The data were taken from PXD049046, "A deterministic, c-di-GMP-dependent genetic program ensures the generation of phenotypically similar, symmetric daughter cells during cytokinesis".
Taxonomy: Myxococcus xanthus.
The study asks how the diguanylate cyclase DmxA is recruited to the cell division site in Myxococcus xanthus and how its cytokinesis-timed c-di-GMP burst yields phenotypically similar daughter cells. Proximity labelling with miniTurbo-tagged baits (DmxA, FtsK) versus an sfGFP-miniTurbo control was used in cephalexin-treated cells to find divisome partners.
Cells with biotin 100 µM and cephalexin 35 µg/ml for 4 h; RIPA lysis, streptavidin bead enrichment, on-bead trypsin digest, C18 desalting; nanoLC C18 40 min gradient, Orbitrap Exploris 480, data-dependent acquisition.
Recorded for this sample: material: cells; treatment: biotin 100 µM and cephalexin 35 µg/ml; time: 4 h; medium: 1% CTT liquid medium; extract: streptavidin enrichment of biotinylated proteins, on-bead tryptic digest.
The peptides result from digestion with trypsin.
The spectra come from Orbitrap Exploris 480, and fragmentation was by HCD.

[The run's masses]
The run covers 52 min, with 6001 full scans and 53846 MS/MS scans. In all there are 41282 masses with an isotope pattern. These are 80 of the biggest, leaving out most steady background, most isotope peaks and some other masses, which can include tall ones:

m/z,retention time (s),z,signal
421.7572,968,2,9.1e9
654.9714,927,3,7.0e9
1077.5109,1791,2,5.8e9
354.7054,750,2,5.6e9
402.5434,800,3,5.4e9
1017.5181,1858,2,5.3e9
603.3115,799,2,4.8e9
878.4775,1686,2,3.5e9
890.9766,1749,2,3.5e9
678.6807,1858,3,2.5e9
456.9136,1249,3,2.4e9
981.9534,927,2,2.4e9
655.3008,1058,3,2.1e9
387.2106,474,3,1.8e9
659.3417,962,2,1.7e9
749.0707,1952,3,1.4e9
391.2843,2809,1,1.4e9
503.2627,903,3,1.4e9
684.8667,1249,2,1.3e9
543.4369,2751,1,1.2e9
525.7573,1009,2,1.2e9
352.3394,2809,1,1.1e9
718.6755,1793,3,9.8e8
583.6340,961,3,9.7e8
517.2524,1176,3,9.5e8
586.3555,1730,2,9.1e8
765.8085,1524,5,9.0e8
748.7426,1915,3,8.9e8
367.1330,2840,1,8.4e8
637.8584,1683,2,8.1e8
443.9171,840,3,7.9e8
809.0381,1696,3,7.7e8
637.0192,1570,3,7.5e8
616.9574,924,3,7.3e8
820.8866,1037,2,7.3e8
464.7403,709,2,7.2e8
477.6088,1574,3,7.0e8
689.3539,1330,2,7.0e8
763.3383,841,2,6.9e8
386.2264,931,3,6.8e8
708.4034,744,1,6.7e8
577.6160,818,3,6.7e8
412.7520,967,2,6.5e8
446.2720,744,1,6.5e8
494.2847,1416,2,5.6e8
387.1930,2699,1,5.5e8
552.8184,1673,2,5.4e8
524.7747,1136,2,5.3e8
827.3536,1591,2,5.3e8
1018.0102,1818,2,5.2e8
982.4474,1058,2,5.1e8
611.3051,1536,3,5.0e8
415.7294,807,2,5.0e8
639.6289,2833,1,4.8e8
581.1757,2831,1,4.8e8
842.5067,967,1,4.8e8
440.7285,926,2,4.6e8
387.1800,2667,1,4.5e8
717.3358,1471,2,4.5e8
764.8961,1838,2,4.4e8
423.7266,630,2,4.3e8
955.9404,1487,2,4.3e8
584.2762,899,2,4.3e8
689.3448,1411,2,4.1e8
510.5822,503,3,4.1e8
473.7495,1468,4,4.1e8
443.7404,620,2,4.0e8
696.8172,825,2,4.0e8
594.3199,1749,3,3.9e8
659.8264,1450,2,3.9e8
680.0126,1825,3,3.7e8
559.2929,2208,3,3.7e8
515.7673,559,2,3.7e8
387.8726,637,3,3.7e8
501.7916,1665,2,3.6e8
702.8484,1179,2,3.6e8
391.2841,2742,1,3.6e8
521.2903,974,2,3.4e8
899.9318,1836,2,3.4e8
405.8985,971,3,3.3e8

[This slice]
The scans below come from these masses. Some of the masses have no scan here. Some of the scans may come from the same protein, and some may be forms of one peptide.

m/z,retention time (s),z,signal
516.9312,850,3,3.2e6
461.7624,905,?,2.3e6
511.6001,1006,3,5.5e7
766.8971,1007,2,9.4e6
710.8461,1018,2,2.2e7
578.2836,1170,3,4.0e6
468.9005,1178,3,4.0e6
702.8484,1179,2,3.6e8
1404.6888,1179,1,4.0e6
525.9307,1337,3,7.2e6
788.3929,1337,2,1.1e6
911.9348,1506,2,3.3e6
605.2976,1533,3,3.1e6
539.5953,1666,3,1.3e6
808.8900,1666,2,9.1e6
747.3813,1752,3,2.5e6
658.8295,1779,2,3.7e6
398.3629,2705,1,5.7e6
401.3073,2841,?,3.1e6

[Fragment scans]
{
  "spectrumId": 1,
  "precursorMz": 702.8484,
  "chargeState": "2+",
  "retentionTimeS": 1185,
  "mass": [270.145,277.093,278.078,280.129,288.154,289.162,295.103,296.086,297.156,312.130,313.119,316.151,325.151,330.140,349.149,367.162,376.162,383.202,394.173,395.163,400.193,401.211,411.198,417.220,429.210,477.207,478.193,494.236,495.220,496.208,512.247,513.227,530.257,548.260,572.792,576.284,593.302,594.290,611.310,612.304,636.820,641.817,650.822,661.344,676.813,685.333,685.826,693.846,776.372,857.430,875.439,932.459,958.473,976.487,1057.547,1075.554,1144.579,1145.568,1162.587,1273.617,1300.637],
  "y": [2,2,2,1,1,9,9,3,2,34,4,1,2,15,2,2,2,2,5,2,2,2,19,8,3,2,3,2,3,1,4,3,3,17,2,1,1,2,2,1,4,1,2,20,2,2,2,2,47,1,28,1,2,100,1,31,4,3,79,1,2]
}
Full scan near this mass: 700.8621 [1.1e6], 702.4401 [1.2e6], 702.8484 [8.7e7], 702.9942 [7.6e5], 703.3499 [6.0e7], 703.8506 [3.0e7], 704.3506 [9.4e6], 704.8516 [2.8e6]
Putative peptide: NQSVTVDIMQGGR
Estimated confidence: very high
Close rivals: n/a
Identified fragments: 270.145 is SVT-H2O internal, 288.154 is SVT internal, 289.162 is y3+, 312.130 is b3-H2O+, 316.151 is TVD internal, 330.140 is b3+, 400.193 is y4-NH3+, 401.211 is a4+, 411.198 is b4-H2O+, 417.220 is y4+, 429.210 is b4+, 512.247 is b5-H2O+, 513.227 is b5-NH3+, 530.257 is b5+, 548.260 is y5+, 572.792 is y11-H2O++, 611.310 is b6-H2O+, 612.304 is b6-NH3+, 636.820 is y12-H2O++, 661.344 is y6+, 693.846 is parent-H2O++, 776.372 is y7+, 857.430 is b8+, 875.439 is y8+, 958.473 is y9-H2O+, 976.487 is y9+, 1057.547 is y10-H2O+, 1075.554 is y10+, 1144.579 is y11-H2O+, 1145.568 is y11-NH3+, 1162.587 is y11+, 1273.617 is y12-NH3+

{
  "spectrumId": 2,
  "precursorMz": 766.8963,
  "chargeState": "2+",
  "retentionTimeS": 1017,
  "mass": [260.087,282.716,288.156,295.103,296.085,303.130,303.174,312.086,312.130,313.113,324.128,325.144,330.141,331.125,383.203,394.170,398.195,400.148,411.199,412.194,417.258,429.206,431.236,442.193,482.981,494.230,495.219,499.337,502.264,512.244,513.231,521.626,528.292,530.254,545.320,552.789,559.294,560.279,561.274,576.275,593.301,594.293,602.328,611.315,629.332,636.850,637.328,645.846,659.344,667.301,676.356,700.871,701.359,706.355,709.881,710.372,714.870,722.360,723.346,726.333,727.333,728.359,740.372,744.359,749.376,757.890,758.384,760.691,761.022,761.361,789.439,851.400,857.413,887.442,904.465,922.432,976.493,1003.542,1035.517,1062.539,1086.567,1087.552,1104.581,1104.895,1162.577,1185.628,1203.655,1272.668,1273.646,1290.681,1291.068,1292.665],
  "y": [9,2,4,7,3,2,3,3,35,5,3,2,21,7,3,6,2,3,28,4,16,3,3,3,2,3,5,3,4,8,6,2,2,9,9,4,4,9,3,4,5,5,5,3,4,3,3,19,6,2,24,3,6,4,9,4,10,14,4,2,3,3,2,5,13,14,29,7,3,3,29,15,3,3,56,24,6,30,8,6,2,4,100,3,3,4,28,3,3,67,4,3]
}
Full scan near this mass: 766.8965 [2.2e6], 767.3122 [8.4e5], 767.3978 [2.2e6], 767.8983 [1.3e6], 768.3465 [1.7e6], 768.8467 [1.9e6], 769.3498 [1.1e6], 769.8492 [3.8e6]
Against scan 1, this peptide measures about 128.10 Da heavier. Recurring here: that scan's b3+, b4+ and b5+. Moved by the same mass: scan 1's y3+ to 417.258 (y4+ here), y4+ to 545.320 (y5+ here), y5+ to 676.356 (y6+ here), y6+ to 789.439 (y7+ here), y7+ to 904.465 (y8+ here).
Putative peptide: NQSVTVDIMQGGRK
Estimated confidence: very high
Close rivals: n/a
Identified fragments: 288.156 is SVT internal, 312.130 is b3-H2O+, 313.113 is b3-NH3+, 330.141 is b3+, 411.199 is b4-H2O+, 417.258 is y4+, 429.206 is b4+, 502.264 is y9++, 512.244 is b5-H2O+, 513.231 is b5-NH3+, 528.292 is y5-NH3+, 530.254 is b5+, 545.320 is y5+, 552.789 is y10++, 602.328 is y11++, 611.315 is b6-H2O+, 629.332 is b6+, 636.850 is y12-H2O++, 637.328 is y12-NH3++, 645.846 is y12++, 676.356 is y6+, 700.871 is y13-H2O++, 701.359 is y13-NH3++, 709.881 is y13++, 726.333 is b7-H2O+, 727.333 is b7-NH3+, 744.359 is b7+, 757.890 is parent-H2O++, 758.384 is parent-NH3++, 789.439 is y7+, 887.442 is y8-NH3+, 904.465 is y8+, 1003.542 is y9+, 1086.567 is y10-H2O+, 1087.552 is y10-NH3+, 1104.581 is y10+, 1185.628 is y11-H2O+, 1203.655 is y11+, 1272.668 is y12-H2O+, 1273.646 is y12-NH3+, 1290.681 is y12+

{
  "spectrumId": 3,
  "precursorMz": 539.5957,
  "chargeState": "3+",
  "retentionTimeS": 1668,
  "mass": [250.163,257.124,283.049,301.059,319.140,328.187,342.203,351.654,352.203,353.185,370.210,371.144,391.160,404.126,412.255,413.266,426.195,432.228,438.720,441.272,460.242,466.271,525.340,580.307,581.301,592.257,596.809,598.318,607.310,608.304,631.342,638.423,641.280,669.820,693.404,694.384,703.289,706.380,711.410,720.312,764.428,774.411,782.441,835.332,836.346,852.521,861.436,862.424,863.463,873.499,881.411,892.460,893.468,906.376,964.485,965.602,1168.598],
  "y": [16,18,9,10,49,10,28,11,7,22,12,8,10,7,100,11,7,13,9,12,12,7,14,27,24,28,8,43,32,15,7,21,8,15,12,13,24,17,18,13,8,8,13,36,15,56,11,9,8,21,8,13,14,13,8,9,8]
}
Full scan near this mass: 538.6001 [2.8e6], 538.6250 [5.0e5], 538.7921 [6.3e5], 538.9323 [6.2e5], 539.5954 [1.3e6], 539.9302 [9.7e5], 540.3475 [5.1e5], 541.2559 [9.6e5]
Putative peptide: QQLIDLADQC(+57.02)LYH
Estimated confidence: very high
Close rivals: n/a
Identified fragments: 257.124 is b2+, 319.140 is y2+, 342.203 is LID internal, 352.203 is b3-H2O+, 353.185 is b3-NH3+, 370.210 is b3+, 404.126 is DQC(+57.02) internal, 432.228 is y3+, 466.271 is b4-NH3+, 580.307 is b5-H2O+, 581.301 is b5-NH3+, 592.257 is y4+, 598.318 is b5+, 693.404 is b6-H2O+, 694.384 is b6-NH3+, 703.289 is y5-NH3+, 711.410 is b6+, 720.312 is y5+, 764.428 is b7-H2O+, 782.441 is b7+, 835.332 is y6+, 906.376 is y7+

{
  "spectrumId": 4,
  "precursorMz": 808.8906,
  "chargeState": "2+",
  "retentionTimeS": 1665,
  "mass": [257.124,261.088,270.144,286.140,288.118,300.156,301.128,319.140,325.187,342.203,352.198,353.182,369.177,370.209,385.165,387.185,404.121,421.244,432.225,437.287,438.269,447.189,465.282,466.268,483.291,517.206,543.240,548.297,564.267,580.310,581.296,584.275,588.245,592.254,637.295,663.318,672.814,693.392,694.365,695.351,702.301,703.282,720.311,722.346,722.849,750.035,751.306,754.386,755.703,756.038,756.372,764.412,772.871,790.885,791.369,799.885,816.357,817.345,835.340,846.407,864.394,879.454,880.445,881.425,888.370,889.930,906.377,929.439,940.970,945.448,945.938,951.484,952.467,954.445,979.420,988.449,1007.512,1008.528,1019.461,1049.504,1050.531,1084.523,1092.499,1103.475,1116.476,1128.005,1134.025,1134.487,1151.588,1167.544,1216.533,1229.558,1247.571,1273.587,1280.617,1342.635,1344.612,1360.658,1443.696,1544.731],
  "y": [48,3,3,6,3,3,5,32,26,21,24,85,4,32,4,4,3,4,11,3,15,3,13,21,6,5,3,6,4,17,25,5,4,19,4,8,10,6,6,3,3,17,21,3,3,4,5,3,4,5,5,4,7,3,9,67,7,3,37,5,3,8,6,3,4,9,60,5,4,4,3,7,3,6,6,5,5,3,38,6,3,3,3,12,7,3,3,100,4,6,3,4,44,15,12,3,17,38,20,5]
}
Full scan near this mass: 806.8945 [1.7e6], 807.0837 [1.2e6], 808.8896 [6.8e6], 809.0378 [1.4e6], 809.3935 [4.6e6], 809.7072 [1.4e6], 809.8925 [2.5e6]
Same neutral mass as scan 3, in a different charge state and at about the same time. Shared peaks include scan 3's b2+, b3+, y2+, y3+, y4+, y5+, y6+ and y7+.
Putative peptide: QQLIDLADQC(+57.02)LYH
Estimated confidence: very high
Close rivals: n/a
Identified fragments: 257.124 is b2+, 300.156 is DLA internal, 301.128 is y2-H2O+, 319.140 is y2+, 342.203 is LID internal, 352.198 is b3-H2O+, 353.182 is b3-NH3+, 370.209 is b3+, 404.121 is DQC(+57.02) internal, 432.225 is y3+, 465.282 is b4-H2O+, 466.268 is b4-NH3+, 483.291 is b4+, 517.206 is DQC(+57.02)L internal, 580.310 is b5-H2O+, 581.296 is b5-NH3+, 592.254 is y4+, 693.392 is b6-H2O+, 703.282 is y5-NH3+, 720.311 is y5+, 799.885 is parent-H2O++, 835.340 is y6+, 879.454 is b8-H2O+, 880.445 is b8-NH3+, 888.370 is y7-H2O+, 906.377 is y7+, 1007.512 is b9-H2O+, 1019.461 is y8+, 1116.476 is y9-H2O+, 1134.487 is y9+, 1167.544 is b10-H2O+, 1229.558 is y10-H2O+, 1247.571 is y10+, 1342.635 is y11-H2O+, 1360.658 is y11+, 1443.696 is b12-H2O+

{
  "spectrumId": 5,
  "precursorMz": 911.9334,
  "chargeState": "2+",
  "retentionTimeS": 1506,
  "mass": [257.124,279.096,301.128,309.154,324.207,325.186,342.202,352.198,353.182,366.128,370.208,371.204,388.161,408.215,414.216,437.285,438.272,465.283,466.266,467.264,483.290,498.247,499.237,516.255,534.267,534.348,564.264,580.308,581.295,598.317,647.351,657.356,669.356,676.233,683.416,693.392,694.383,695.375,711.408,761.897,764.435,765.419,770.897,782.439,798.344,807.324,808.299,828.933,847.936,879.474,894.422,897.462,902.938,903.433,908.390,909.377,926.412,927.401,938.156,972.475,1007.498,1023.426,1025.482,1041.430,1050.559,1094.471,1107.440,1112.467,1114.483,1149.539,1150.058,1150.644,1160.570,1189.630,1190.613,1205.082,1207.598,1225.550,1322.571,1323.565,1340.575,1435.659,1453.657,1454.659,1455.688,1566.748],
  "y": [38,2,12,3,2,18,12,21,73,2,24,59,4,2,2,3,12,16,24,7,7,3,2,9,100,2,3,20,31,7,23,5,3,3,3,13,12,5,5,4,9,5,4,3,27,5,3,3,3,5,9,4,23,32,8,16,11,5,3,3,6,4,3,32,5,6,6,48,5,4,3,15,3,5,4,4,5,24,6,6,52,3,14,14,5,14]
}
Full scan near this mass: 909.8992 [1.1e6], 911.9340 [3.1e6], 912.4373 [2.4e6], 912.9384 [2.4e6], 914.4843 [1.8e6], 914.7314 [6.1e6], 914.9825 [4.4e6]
Relative to scan 4, the neutral mass is about 206.09 Da heavier. The peaks in common include scan 4's b2+, b3+ and b4+. Moved by the same mass: that scan's y4+ to 798.344 (y6+ here), y6+ to 1041.430 (y8+ here), y7+ to 1112.467 (y9+ here), y8+ to 1225.550 (y10+ here), y9+ to 1340.575 (y11+ here).
Putative peptide: QQLIDLADQC(+47.98)LYHSK
Estimated confidence: high
Close rivals: n/a
Identified fragments: 257.124 is b2+, 301.128 is YH internal, 342.202 is LID internal, 352.198 is b3-H2O+, 353.182 is b3-NH3+, 370.208 is b3+, 371.204 is y3+, 388.161 is YHS internal, 414.216 is LYH internal, 465.283 is b4-H2O+, 466.266 is b4-NH3+, 483.290 is b4+, 516.255 is y4-H2O+, 534.267 is y4+, 580.308 is b5-H2O+, 581.295 is b5-NH3+, 598.317 is b5+, 647.351 is y5+, 693.392 is b6-H2O+, 694.383 is b6-NH3+, 711.408 is b6+, 764.435 is b7-H2O+, 765.419 is b7-NH3+, 782.439 is b7+, 798.344 is y6+, 897.462 is b8+, 902.938 is parent-H2O++, 903.433 is parent-H2O++ iso1, 908.390 is y7-H2O+, 909.377 is y7-NH3+, 1023.426 is y8-H2O+, 1041.430 is y8+, 1112.467 is y9+, 1225.550 is y10+, 1322.571 is y11-H2O+, 1323.565 is y11-H2O+ iso1, 1340.575 is y11+, 1453.657 is y12+, 1454.659 is y12+ iso1, 1566.748 is y13+

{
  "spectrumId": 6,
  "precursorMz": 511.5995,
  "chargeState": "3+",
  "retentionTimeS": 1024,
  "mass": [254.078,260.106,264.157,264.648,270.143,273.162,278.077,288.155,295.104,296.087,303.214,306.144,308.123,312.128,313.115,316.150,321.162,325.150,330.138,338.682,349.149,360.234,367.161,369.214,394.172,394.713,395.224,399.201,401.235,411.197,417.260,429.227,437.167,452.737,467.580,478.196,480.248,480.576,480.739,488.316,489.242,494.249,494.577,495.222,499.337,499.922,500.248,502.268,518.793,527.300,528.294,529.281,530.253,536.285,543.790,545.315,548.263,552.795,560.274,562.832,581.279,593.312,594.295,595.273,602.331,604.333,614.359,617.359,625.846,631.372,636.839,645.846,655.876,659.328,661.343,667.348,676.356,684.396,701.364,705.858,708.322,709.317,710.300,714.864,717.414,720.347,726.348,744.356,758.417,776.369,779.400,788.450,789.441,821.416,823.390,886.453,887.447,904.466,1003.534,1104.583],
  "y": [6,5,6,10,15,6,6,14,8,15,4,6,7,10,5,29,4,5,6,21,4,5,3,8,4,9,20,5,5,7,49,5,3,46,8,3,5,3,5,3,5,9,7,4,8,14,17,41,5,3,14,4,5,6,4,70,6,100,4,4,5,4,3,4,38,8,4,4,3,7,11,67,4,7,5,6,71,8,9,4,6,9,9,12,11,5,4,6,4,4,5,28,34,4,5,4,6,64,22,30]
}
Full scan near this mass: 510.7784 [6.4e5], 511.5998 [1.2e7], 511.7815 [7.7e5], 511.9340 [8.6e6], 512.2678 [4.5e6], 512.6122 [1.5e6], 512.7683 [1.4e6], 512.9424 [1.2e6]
Same neutral mass as scan 2, at another charge and at about the same time. Recurring here: that scan's y7+, y8+, y9+, y9++, y10+, y10++, y11++ and y12++.
Putative peptide: NQSVTVDIMQGGRK
Estimated confidence: very high
Close rivals: n/a
Identified fragments: 260.106 is MQ internal, 264.648 is y5-NH3++, 270.143 is SVT-H2O internal, 273.162 is y5++, 288.155 is SVT internal, 303.214 is y2+, 312.128 is b3-H2O+, 313.115 is b3-NH3+, 316.150 is TVD internal, 330.138 is b3+, 338.682 is y6++, 360.234 is y3+, 395.224 is y7++, 411.197 is b4-H2O+, 417.260 is y4+, 452.737 is y8++, 502.268 is y9++, 528.294 is y5-NH3+, 530.253 is b5+, 543.790 is y10-H2O++, 545.315 is y5+, 552.795 is y10++, 602.331 is y11++, 636.839 is y12-H2O++, 645.846 is y12++, 659.328 is y6-NH3+, 676.356 is y6+, 701.364 is y13-NH3++, 726.348 is b7-H2O+, 744.356 is b7+, 789.441 is y7+, 886.453 is y8-H2O+, 887.447 is y8-NH3+, 904.466 is y8+, 1003.534 is y9+, 1104.583 is y10+

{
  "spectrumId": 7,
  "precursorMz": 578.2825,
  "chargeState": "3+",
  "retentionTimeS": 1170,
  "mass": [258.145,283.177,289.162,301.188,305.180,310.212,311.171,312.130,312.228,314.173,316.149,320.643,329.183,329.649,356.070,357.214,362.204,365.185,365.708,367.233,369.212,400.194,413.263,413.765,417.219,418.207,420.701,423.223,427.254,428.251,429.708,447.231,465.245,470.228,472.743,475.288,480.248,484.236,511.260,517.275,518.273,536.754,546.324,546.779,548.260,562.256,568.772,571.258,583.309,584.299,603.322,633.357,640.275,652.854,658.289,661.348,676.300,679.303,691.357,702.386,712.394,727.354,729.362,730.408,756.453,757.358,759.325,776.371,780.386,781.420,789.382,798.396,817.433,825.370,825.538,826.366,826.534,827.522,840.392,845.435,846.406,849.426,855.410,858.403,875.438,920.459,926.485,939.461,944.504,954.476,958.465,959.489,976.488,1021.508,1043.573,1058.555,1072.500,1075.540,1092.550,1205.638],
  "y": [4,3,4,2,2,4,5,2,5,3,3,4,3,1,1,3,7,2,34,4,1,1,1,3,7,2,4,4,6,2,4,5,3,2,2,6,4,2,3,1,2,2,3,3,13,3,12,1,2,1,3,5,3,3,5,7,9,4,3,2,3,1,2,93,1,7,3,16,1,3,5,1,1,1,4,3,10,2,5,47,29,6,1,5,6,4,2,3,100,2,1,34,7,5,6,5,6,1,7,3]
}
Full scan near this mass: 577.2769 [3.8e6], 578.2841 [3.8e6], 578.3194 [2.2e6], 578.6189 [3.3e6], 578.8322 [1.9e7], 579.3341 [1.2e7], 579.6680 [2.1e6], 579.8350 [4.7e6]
Against scan 1, this peptide measures about 328.14 Da heavier. Recurring here: that scan's y3+, y4+, y5+, y6+, y7+, y8+ and y9+. Moved by the same mass: that scan's b3+ to 658.289 (b6+ here), b4+ to 757.358 (b7+ here), b5+ to 858.403 (b8+ here).
Putative peptide: N(+0.98)GRNQSVTVDIMQGGR
Estimated confidence: high
Close rivals: n/a
Identified fragments: 289.162 is y3+, 312.130 is b3-NH3+, 320.643 is b6-H2O++, 329.649 is b6++, 400.194 is y4-NH3+, 417.219 is y4+, 420.701 is b8-H2O++, 429.708 is b8++, 536.754 is b10++, 548.260 is y5+, 571.258 is b5+, 640.275 is b6-H2O+, 658.289 is b6+, 661.348 is y6+, 729.362 is a7+, 757.358 is b7+, 776.371 is y7+, 840.392 is b8-H2O+, 858.403 is b8+, 875.438 is y8+, 939.461 is b9-H2O+, 976.488 is y9+, 1072.500 is b10+

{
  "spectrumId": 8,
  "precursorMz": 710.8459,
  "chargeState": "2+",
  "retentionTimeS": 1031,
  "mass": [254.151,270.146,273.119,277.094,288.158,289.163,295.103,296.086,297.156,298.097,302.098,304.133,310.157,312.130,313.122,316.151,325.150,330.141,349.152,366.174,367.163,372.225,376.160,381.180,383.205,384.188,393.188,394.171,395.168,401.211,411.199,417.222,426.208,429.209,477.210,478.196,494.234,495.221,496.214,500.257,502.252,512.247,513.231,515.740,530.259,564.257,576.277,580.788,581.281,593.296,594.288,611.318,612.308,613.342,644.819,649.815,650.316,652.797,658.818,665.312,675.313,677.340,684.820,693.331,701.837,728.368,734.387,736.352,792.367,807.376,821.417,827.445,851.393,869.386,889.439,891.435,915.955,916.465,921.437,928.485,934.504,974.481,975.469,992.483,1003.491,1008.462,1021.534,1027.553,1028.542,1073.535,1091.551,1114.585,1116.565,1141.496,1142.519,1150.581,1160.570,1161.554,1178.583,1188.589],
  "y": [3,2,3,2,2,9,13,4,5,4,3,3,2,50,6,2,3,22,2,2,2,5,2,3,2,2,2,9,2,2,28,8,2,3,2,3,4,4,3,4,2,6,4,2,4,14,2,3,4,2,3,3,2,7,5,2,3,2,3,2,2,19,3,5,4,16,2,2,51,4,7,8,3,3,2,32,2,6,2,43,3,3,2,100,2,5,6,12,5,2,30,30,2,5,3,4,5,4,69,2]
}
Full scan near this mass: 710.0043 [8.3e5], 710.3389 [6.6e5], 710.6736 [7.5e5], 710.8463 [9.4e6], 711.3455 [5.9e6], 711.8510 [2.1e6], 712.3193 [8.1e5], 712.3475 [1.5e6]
Relative to scan 1, the neutral mass is about 16.00 Da heavier. The peaks in common include that scan's b3+, b4+, b5+, y3+ and y4+. Moved by the same mass: scan 1's y5+ to 564.257, y6+ to 677.340, y7+ to 792.367, y8+ to 891.435, y9+ to 992.483.
Putative peptide: NQSVTVDIM(+15.99)QGGR
Estimated confidence: very high
Close rivals: n/a
Identified fragments: 270.146 is SVT-H2O internal, 288.158 is SVT internal, 289.163 is y3+, 312.130 is b3-H2O+, 316.151 is TVD internal, 330.141 is b3+, 401.211 is a4+, 411.199 is b4-H2O+, 417.222 is y4+, 429.209 is b4+, 500.257 is y5-CH4SO+, 512.247 is b5-H2O+, 513.231 is b5-NH3+, 530.259 is b5+, 564.257 is y5+, 580.788 is y11-H2O++, 581.281 is y11-NH3++, 611.318 is b6-H2O+, 613.342 is y6-CH4SO+, 644.819 is y12-H2O++, 677.340 is y6+, 701.837 is parent-H2O++, 728.368 is y7-CH4SO+, 792.367 is y7+, 891.435 is y8+, 928.485 is y9-CH4SO+, 974.481 is y9-H2O+, 992.483 is y9+, 1027.553 is y10-CH4SO+, 1073.535 is y10-H2O+, 1091.551 is y10+, 1114.585 is y11-CH4SO+, 1160.570 is y11-H2O+, 1161.554 is y11-NH3+, 1178.583 is y11+
Probable second peptide in the scan: DADLSNAYFHGGR, charge 2, m/z 711.82; its peaks: 302.098 is b3+, 736.352 is y6+, 921.437 is y8+, 1008.462 is y9+

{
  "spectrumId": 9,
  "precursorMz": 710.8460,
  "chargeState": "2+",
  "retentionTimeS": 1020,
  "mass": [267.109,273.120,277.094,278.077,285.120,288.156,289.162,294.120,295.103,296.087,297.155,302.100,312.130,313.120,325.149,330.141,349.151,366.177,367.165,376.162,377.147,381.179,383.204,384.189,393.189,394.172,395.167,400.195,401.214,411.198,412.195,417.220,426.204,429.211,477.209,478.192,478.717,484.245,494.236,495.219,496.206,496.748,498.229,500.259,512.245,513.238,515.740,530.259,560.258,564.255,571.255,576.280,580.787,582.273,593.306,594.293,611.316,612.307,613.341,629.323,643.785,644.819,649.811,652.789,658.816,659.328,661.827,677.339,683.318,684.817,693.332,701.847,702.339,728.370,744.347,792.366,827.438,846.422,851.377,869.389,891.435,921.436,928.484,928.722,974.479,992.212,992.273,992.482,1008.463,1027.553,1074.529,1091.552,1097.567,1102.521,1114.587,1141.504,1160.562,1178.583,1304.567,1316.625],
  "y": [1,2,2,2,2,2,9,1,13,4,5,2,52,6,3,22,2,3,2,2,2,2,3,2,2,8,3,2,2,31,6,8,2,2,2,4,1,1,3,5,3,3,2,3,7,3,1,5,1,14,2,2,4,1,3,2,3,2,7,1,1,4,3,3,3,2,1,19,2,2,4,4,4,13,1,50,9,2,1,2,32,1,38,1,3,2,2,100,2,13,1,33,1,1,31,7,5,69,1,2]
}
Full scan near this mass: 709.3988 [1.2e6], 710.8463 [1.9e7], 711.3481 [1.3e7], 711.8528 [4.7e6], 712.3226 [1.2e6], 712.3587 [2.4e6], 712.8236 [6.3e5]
The same precursor as scan 8 and at about the same time. The peaks in common include that scan's y4+, y5+, y6+, y7+, y8+, y9+, y10+ and y11+.
Putative peptide: NQSVTVDIM(+15.99)QGGR
Estimated confidence: very high
Close rivals: n/a
Identified fragments: 288.156 is SVT internal, 289.162 is y3+, 312.130 is b3-H2O+, 330.141 is b3+, 400.195 is y4-NH3+, 401.214 is a4+, 411.198 is b4-H2O+, 417.220 is y4+, 429.211 is b4+, 496.748 is y9++, 500.259 is y5-CH4SO+, 512.245 is b5-H2O+, 530.259 is b5+, 564.255 is y5+, 580.787 is y11-H2O++, 611.316 is b6-H2O+, 613.341 is y6-CH4SO+, 629.323 is b6+, 644.819 is y12-H2O++, 677.339 is y6+, 701.847 is parent-H2O++, 728.370 is y7-CH4SO+, 744.347 is b7+, 792.366 is y7+, 827.438 is y8-CH4SO+, 891.435 is y8+, 928.484 is y9-CH4SO+, 974.479 is y9-H2O+, 992.482 is y9+, 1027.553 is y10-CH4SO+, 1074.529 is y10-NH3+, 1091.552 is y10+, 1114.587 is y11-CH4SO+, 1160.562 is y11-H2O+, 1178.583 is y11+

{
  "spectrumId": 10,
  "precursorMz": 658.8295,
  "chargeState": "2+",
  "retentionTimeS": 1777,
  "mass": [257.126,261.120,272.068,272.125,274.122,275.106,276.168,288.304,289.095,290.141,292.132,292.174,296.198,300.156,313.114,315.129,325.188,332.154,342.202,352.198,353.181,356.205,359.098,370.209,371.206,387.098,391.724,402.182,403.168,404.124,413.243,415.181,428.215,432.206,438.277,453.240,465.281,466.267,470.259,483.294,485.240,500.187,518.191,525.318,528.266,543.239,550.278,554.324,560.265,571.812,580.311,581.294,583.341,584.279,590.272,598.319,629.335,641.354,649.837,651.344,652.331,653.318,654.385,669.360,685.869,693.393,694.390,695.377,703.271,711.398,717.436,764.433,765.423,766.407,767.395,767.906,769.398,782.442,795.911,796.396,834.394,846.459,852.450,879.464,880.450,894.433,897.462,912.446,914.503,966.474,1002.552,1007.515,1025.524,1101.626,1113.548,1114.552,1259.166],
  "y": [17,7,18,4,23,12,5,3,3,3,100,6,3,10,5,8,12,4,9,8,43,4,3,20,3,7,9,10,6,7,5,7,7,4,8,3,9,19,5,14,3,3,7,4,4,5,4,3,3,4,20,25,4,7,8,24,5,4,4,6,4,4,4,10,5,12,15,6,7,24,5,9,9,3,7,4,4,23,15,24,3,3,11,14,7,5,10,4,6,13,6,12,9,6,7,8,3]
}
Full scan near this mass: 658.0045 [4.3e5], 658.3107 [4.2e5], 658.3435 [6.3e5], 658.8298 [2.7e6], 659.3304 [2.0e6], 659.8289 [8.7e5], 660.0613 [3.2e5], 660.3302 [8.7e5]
Against scan 3, the neutral mass is about 300.12 Da lighter. The peaks in common include that scan's b2+, b3+, b5+, b6+ and b7+. Moved by the same mass: that scan's y4+ to 292.132 (y2+ here).
Putative peptide: QQLIDLADQC(+57.02)L
Estimated confidence: very high
Close rivals: n/a
Identified fragments: 257.126 is b2+, 274.122 is y2-H2O+, 289.095 is QC(+57.02) internal, 292.132 is y2+, 300.156 is DLA internal, 315.129 is ADQ internal, 342.202 is LID internal, 352.198 is b3-H2O+, 353.181 is b3-NH3+, 370.209 is b3+, 402.182 is y3-H2O+, 403.168 is y3-NH3+, 404.124 is DQC(+57.02) internal, 415.181 is DLAD internal, 428.215 is LADQ internal, 465.281 is b4-H2O+, 466.267 is b4-NH3+, 470.259 is QLID internal, 483.294 is b4+, 518.191 is y4-NH3+, 580.311 is b5-H2O+, 581.294 is b5-NH3+, 598.319 is b5+, 693.393 is b6-H2O+, 711.398 is b6+, 764.433 is b7-H2O+, 765.423 is b7-NH3+, 782.442 is b7+, 879.464 is b8-H2O+, 880.450 is b8-NH3+, 897.462 is b8+, 1007.515 is b9-H2O+, 1025.524 is b9+

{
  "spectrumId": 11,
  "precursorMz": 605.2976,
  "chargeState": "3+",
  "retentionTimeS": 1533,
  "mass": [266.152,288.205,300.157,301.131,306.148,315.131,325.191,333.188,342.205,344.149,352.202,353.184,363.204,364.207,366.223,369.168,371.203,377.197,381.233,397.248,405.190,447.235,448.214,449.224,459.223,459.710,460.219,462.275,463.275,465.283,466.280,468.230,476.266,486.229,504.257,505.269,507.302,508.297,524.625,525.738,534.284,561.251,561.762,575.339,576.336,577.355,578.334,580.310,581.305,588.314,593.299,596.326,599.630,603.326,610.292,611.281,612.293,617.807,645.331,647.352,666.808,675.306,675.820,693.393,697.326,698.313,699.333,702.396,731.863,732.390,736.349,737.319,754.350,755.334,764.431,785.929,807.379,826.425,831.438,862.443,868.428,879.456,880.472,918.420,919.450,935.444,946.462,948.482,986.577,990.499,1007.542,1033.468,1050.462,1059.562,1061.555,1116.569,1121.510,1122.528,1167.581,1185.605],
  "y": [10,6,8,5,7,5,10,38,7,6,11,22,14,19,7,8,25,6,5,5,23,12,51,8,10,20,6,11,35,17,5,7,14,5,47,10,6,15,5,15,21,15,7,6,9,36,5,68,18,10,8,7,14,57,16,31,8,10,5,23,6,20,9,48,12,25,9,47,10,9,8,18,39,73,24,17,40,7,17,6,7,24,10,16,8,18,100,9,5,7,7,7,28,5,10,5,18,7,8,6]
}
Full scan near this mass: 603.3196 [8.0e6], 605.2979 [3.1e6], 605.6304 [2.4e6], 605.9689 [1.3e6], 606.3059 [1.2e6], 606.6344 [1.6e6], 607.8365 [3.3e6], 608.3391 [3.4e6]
Putative peptide: unknown

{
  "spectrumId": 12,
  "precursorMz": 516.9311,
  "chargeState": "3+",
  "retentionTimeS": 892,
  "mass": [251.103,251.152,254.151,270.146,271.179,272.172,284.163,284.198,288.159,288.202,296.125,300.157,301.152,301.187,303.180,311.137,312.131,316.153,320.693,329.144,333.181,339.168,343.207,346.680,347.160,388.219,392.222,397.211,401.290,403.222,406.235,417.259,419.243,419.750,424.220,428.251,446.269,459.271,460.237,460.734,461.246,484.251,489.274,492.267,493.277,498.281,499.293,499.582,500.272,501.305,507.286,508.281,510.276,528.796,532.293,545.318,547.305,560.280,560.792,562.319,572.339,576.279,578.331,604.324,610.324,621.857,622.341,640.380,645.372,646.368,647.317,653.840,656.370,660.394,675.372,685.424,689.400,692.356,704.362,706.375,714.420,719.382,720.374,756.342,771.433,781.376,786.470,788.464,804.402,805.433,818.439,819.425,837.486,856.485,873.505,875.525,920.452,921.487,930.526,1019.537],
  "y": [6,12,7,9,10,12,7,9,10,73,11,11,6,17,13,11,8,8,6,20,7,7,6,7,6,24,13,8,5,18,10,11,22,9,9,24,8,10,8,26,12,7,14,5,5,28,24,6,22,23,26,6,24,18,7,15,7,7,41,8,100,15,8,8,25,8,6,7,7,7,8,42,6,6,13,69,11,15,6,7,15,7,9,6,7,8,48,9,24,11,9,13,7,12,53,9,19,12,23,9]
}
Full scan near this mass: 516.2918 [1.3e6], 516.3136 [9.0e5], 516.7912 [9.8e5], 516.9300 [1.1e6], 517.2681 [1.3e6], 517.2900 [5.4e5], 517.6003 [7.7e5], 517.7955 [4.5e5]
Against scan 2, this peptide measures about 15.99 Da heavier. The peaks in common include that scan's y4+ and y5+. Shifted by that mass, divided by the ion's charge: that scan's y6+ to 692.356, y7+ to 805.433, y8+ to 920.452, y9+ to 1019.537, y10++ to 560.792.
Putative peptide: NQSVTVDIM(+15.99)QGGRK
Estimated confidence: very high
Close rivals: n/a
Identified fragments: 312.131 is b3-H2O+, 343.207 is y3-NH3+, 346.680 is y6++, 403.222 is y7++, 417.259 is y4+, 460.734 is y8++, 510.276 is y9++, 528.796 is y10-CH4SO++, 545.318 is y5+, 560.792 is y10++, 578.331 is y11-CH4SO++, 610.324 is y11++, 653.840 is y12++, 692.356 is y6+, 805.433 is y7+, 920.452 is y8+, 1019.537 is y9+
Probable second peptide in the scan: TGSTLALSGPK, charge 2, m/z 516.29; its peaks: 301.187 is y3+, 388.219 is y4+, 501.305 is y5+, 572.339 is y6+, 685.424 is y7+, 786.470 is y8+, 873.505 is y9+, 930.526 is y10+

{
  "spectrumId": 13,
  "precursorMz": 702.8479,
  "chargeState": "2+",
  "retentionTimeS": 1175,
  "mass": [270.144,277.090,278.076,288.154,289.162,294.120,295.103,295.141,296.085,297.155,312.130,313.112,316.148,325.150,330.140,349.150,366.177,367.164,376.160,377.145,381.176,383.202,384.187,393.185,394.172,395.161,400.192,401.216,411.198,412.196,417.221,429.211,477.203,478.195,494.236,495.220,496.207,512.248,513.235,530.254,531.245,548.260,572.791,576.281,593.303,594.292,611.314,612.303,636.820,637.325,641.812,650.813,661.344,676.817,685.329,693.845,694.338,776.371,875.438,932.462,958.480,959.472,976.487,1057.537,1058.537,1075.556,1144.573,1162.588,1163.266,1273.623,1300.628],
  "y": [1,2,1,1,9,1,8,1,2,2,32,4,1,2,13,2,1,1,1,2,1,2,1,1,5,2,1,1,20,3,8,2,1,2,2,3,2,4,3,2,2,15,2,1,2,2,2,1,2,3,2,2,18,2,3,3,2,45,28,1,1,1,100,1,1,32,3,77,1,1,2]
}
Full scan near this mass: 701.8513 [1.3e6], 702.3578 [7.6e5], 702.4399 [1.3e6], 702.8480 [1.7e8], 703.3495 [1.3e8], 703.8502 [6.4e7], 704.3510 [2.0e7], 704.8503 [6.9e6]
The same precursor as scan 1 and at about the same time. Shared peaks include that scan's y4+, y5+, y6+, y7+, y8+, y9+, y10+ and y11+.
Putative peptide: NQSVTVDIMQGGR
Estimated confidence: very high
Close rivals: n/a
Identified fragments: 270.144 is SVT-H2O internal, 288.154 is SVT internal, 289.162 is y3+, 312.130 is b3-H2O+, 313.112 is b3-NH3+, 316.148 is TVD internal, 330.140 is b3+, 400.192 is y4-NH3+, 401.216 is a4+, 411.198 is b4-H2O+, 417.221 is y4+, 429.211 is b4+, 512.248 is b5-H2O+, 513.235 is b5-NH3+, 530.254 is b5+, 548.260 is y5+, 572.791 is y11-H2O++, 611.314 is b6-H2O+, 612.303 is b6-NH3+, 636.820 is y12-H2O++, 637.325 is y12-H2O++ iso1, 661.344 is y6+, 693.845 is parent-H2O++, 694.338 is parent-NH3++, 776.371 is y7+, 875.438 is y8+, 958.480 is y9-H2O+, 976.487 is y9+, 1057.537 is y10-H2O+, 1058.537 is y10-NH3+, 1075.556 is y10+, 1144.573 is y11-H2O+, 1162.588 is y11+, 1273.623 is y12-NH3+

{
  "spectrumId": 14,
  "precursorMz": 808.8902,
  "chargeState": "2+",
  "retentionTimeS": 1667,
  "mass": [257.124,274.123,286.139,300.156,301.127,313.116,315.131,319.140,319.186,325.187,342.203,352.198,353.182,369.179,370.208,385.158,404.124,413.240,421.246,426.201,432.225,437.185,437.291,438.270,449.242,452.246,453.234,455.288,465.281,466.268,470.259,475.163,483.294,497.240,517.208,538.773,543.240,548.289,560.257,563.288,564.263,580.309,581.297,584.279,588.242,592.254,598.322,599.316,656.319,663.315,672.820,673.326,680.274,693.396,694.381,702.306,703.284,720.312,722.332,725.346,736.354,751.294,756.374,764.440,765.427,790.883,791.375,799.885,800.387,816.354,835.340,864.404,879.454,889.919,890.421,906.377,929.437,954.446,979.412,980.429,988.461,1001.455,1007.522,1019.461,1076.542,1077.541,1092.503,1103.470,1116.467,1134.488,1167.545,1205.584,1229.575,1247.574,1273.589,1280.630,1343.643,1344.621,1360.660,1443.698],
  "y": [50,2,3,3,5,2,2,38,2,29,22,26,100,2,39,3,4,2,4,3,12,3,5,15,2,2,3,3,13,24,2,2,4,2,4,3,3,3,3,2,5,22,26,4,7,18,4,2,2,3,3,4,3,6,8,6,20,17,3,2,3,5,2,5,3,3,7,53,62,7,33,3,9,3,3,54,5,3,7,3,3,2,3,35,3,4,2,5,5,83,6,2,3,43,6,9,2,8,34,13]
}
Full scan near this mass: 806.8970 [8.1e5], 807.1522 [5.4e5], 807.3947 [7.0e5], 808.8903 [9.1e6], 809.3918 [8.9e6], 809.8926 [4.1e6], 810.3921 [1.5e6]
The same neutral mass as scan 3, in a different charge state and at about the same time. Shared peaks include scan 3's b3+, b5+, y2+, y3+, y4+, y5+, y6+ and y7+.
Putative peptide: QQLIDLADQC(+57.02)LYH
Estimated confidence: very high
Close rivals: n/a
Identified fragments: 257.124 is b2+, 274.123 is C(+57.02)L internal, 300.156 is DLA internal, 301.127 is y2-H2O+, 315.131 is ADQ internal, 319.140 is y2+, 342.203 is LID internal, 352.198 is b3-H2O+, 353.182 is b3-NH3+, 370.208 is b3+, 404.124 is DQC(+57.02) internal, 413.240 is IDLA internal, 432.225 is y3+, 437.185 is C(+57.02)LY internal, 455.288 is LIDL internal, 465.281 is b4-H2O+, 466.268 is b4-NH3+, 470.259 is QLID internal, 475.163 is ADQC(+57.02) internal, 483.294 is b4+, 517.208 is DQC(+57.02)L internal, 580.309 is b5-H2O+, 581.297 is b5-NH3+, 592.254 is y4+, 598.322 is b5+, 693.396 is b6-H2O+, 694.381 is b6-NH3+, 703.284 is y5-NH3+, 720.312 is y5+, 736.354 is y12-NH3++, 799.885 is parent-H2O++, 800.387 is parent-H2O++ iso1, 835.340 is y6+, 879.454 is b8-H2O+, 906.377 is y7+, 1001.455 is y8-H2O+, 1007.522 is b9-H2O+, 1019.461 is y8+, 1134.488 is y9+, 1167.545 is b10-H2O+, 1247.574 is y10+, 1280.630 is b11-H2O+, 1360.660 is y11+, 1443.698 is b12-H2O+

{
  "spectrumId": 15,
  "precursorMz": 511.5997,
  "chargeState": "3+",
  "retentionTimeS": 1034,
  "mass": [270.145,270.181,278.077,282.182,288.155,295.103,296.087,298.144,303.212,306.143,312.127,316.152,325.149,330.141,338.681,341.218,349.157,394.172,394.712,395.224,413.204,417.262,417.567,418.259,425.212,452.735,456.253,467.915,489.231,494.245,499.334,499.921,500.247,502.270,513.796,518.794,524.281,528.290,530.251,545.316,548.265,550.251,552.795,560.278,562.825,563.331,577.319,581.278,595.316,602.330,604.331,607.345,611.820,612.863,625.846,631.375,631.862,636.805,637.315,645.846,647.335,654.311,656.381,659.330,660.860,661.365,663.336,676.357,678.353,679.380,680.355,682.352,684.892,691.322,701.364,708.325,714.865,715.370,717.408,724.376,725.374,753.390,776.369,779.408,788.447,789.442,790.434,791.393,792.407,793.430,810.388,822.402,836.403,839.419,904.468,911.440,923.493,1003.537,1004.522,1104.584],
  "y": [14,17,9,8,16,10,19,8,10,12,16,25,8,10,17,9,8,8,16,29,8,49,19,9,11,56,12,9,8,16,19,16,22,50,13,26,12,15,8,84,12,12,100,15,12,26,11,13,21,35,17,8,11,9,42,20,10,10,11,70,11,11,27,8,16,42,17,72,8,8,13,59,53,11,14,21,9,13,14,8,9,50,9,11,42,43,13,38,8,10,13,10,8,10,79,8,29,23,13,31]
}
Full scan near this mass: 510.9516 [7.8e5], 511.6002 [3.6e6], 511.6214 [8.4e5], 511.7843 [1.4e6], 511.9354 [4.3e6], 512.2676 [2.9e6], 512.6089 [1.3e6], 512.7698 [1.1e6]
The same precursor as scan 6 and at about the same time. Recurring here: that scan's y8+, y8++, y9+, y9++, y10+, y10++, y11++ and y12++.
Putative peptide: NQSVTVDIMQGGRK
Estimated confidence: very high
Close rivals: n/a
Identified fragments: 270.145 is SVT-H2O internal, 288.155 is SVT internal, 303.212 is y2+, 312.127 is b3-H2O+, 316.152 is TVD internal, 330.141 is b3+, 338.681 is y6++, 395.224 is y7++, 452.735 is y8++, 502.270 is y9++, 528.290 is y5-NH3+, 545.316 is y5+, 552.795 is y10++, 602.330 is y11++, 645.846 is y12++, 659.330 is y6-NH3+, 676.357 is y6+, 701.364 is y13-NH3++, 789.442 is y7+, 839.419 is b8-H2O+, 904.468 is y8+, 1003.537 is y9+, 1104.584 is y10+

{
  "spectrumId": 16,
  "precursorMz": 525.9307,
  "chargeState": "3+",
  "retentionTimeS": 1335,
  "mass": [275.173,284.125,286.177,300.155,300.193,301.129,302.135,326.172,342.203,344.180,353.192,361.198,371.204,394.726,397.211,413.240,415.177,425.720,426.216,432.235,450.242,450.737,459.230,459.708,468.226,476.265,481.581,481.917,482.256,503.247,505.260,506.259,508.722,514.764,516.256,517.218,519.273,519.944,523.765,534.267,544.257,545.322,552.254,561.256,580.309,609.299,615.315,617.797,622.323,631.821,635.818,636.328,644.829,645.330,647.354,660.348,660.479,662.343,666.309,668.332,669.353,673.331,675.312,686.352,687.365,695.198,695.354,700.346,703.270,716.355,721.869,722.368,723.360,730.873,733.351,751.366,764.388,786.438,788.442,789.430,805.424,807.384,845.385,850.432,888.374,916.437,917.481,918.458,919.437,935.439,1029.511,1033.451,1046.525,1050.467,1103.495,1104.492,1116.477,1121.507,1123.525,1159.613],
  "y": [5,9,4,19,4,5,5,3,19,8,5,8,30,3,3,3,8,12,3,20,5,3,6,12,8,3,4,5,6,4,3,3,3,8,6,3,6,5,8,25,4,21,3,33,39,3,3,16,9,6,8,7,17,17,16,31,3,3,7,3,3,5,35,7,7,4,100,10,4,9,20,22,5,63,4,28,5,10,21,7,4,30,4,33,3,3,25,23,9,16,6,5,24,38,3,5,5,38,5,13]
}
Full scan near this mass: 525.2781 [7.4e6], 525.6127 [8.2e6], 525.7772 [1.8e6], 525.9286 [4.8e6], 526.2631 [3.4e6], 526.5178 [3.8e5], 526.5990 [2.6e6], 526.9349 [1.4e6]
Compared with scan 5, the neutral mass is about 247.08 Da lighter. Shared peaks include that scan's y3+, y4+ and y5+.
Putative peptide: LIDLADQC(+57.02)LYHSK
Estimated confidence: very high
Close rivals: n/a
Identified fragments: 300.155 is DLA internal, 342.203 is b3+, 353.192 is y3-H2O+, 371.204 is y3+, 413.240 is IDLA internal, 459.708 is y7-NH3++, 468.226 is y7++, 516.256 is y4-H2O+, 534.267 is y4+, 552.254 is y9-H2O++, 561.256 is y9++, 617.797 is y10++, 647.354 is y5+, 666.309 is y11-H2O++, 675.312 is y11++, 807.384 is y6+, 935.439 is y7+, 1050.467 is y8+, 1103.495 is y9-H2O+, 1121.507 is y9+

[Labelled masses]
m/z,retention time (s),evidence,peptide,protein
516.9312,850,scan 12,NQSVTVDIM(+15.99)QGGRK,diguanylate cyclase (Q1D632)
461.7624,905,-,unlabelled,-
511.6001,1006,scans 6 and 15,NQSVTVDIMQGGRK,diguanylate cyclase (Q1D632)
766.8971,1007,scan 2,NQSVTVDIMQGGRK,diguanylate cyclase (Q1D632)
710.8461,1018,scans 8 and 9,NQSVTVDIM(+15.99)QGGR,diguanylate cyclase (Q1D632)
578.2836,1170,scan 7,N(+0.98)GRNQSVTVDIMQGGR,diguanylate cyclase (Q1D632)
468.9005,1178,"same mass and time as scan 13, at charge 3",NQSVTVDIMQGGR,diguanylate cyclase (Q1D632)
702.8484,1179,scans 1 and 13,NQSVTVDIMQGGR,diguanylate cyclase (Q1D632)
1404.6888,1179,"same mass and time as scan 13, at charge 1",NQSVTVDIMQGGR,diguanylate cyclase (Q1D632)
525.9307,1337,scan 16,LIDLADQC(+57.02)LYHSK,diguanylate cyclase (Q1D632)
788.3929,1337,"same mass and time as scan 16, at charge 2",LIDLADQC(+57.02)LYHSK,diguanylate cyclase (Q1D632)
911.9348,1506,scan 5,QQLIDLADQC(+47.98)LYHSK,diguanylate cyclase (Q1D632)
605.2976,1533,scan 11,unlabelled,-
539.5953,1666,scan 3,QQLIDLADQC(+57.02)LYH,diguanylate cyclase (Q1D632)
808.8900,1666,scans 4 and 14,QQLIDLADQC(+57.02)LYH,diguanylate cyclase (Q1D632)
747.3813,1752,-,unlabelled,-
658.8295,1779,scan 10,QQLIDLADQC(+57.02)L,diguanylate cyclase (Q1D632)
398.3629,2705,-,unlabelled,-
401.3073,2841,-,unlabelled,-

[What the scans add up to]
- Scans 1, 2, 3, 4, 5, 6, 7, 8, 9, 10, 12, 13, 14, 15 and 16: 7 peptides of diguanylate cyclase (MXAN_3705, Q1D632). These scans cover residues 670-684 and 686-702 of its 710 residues.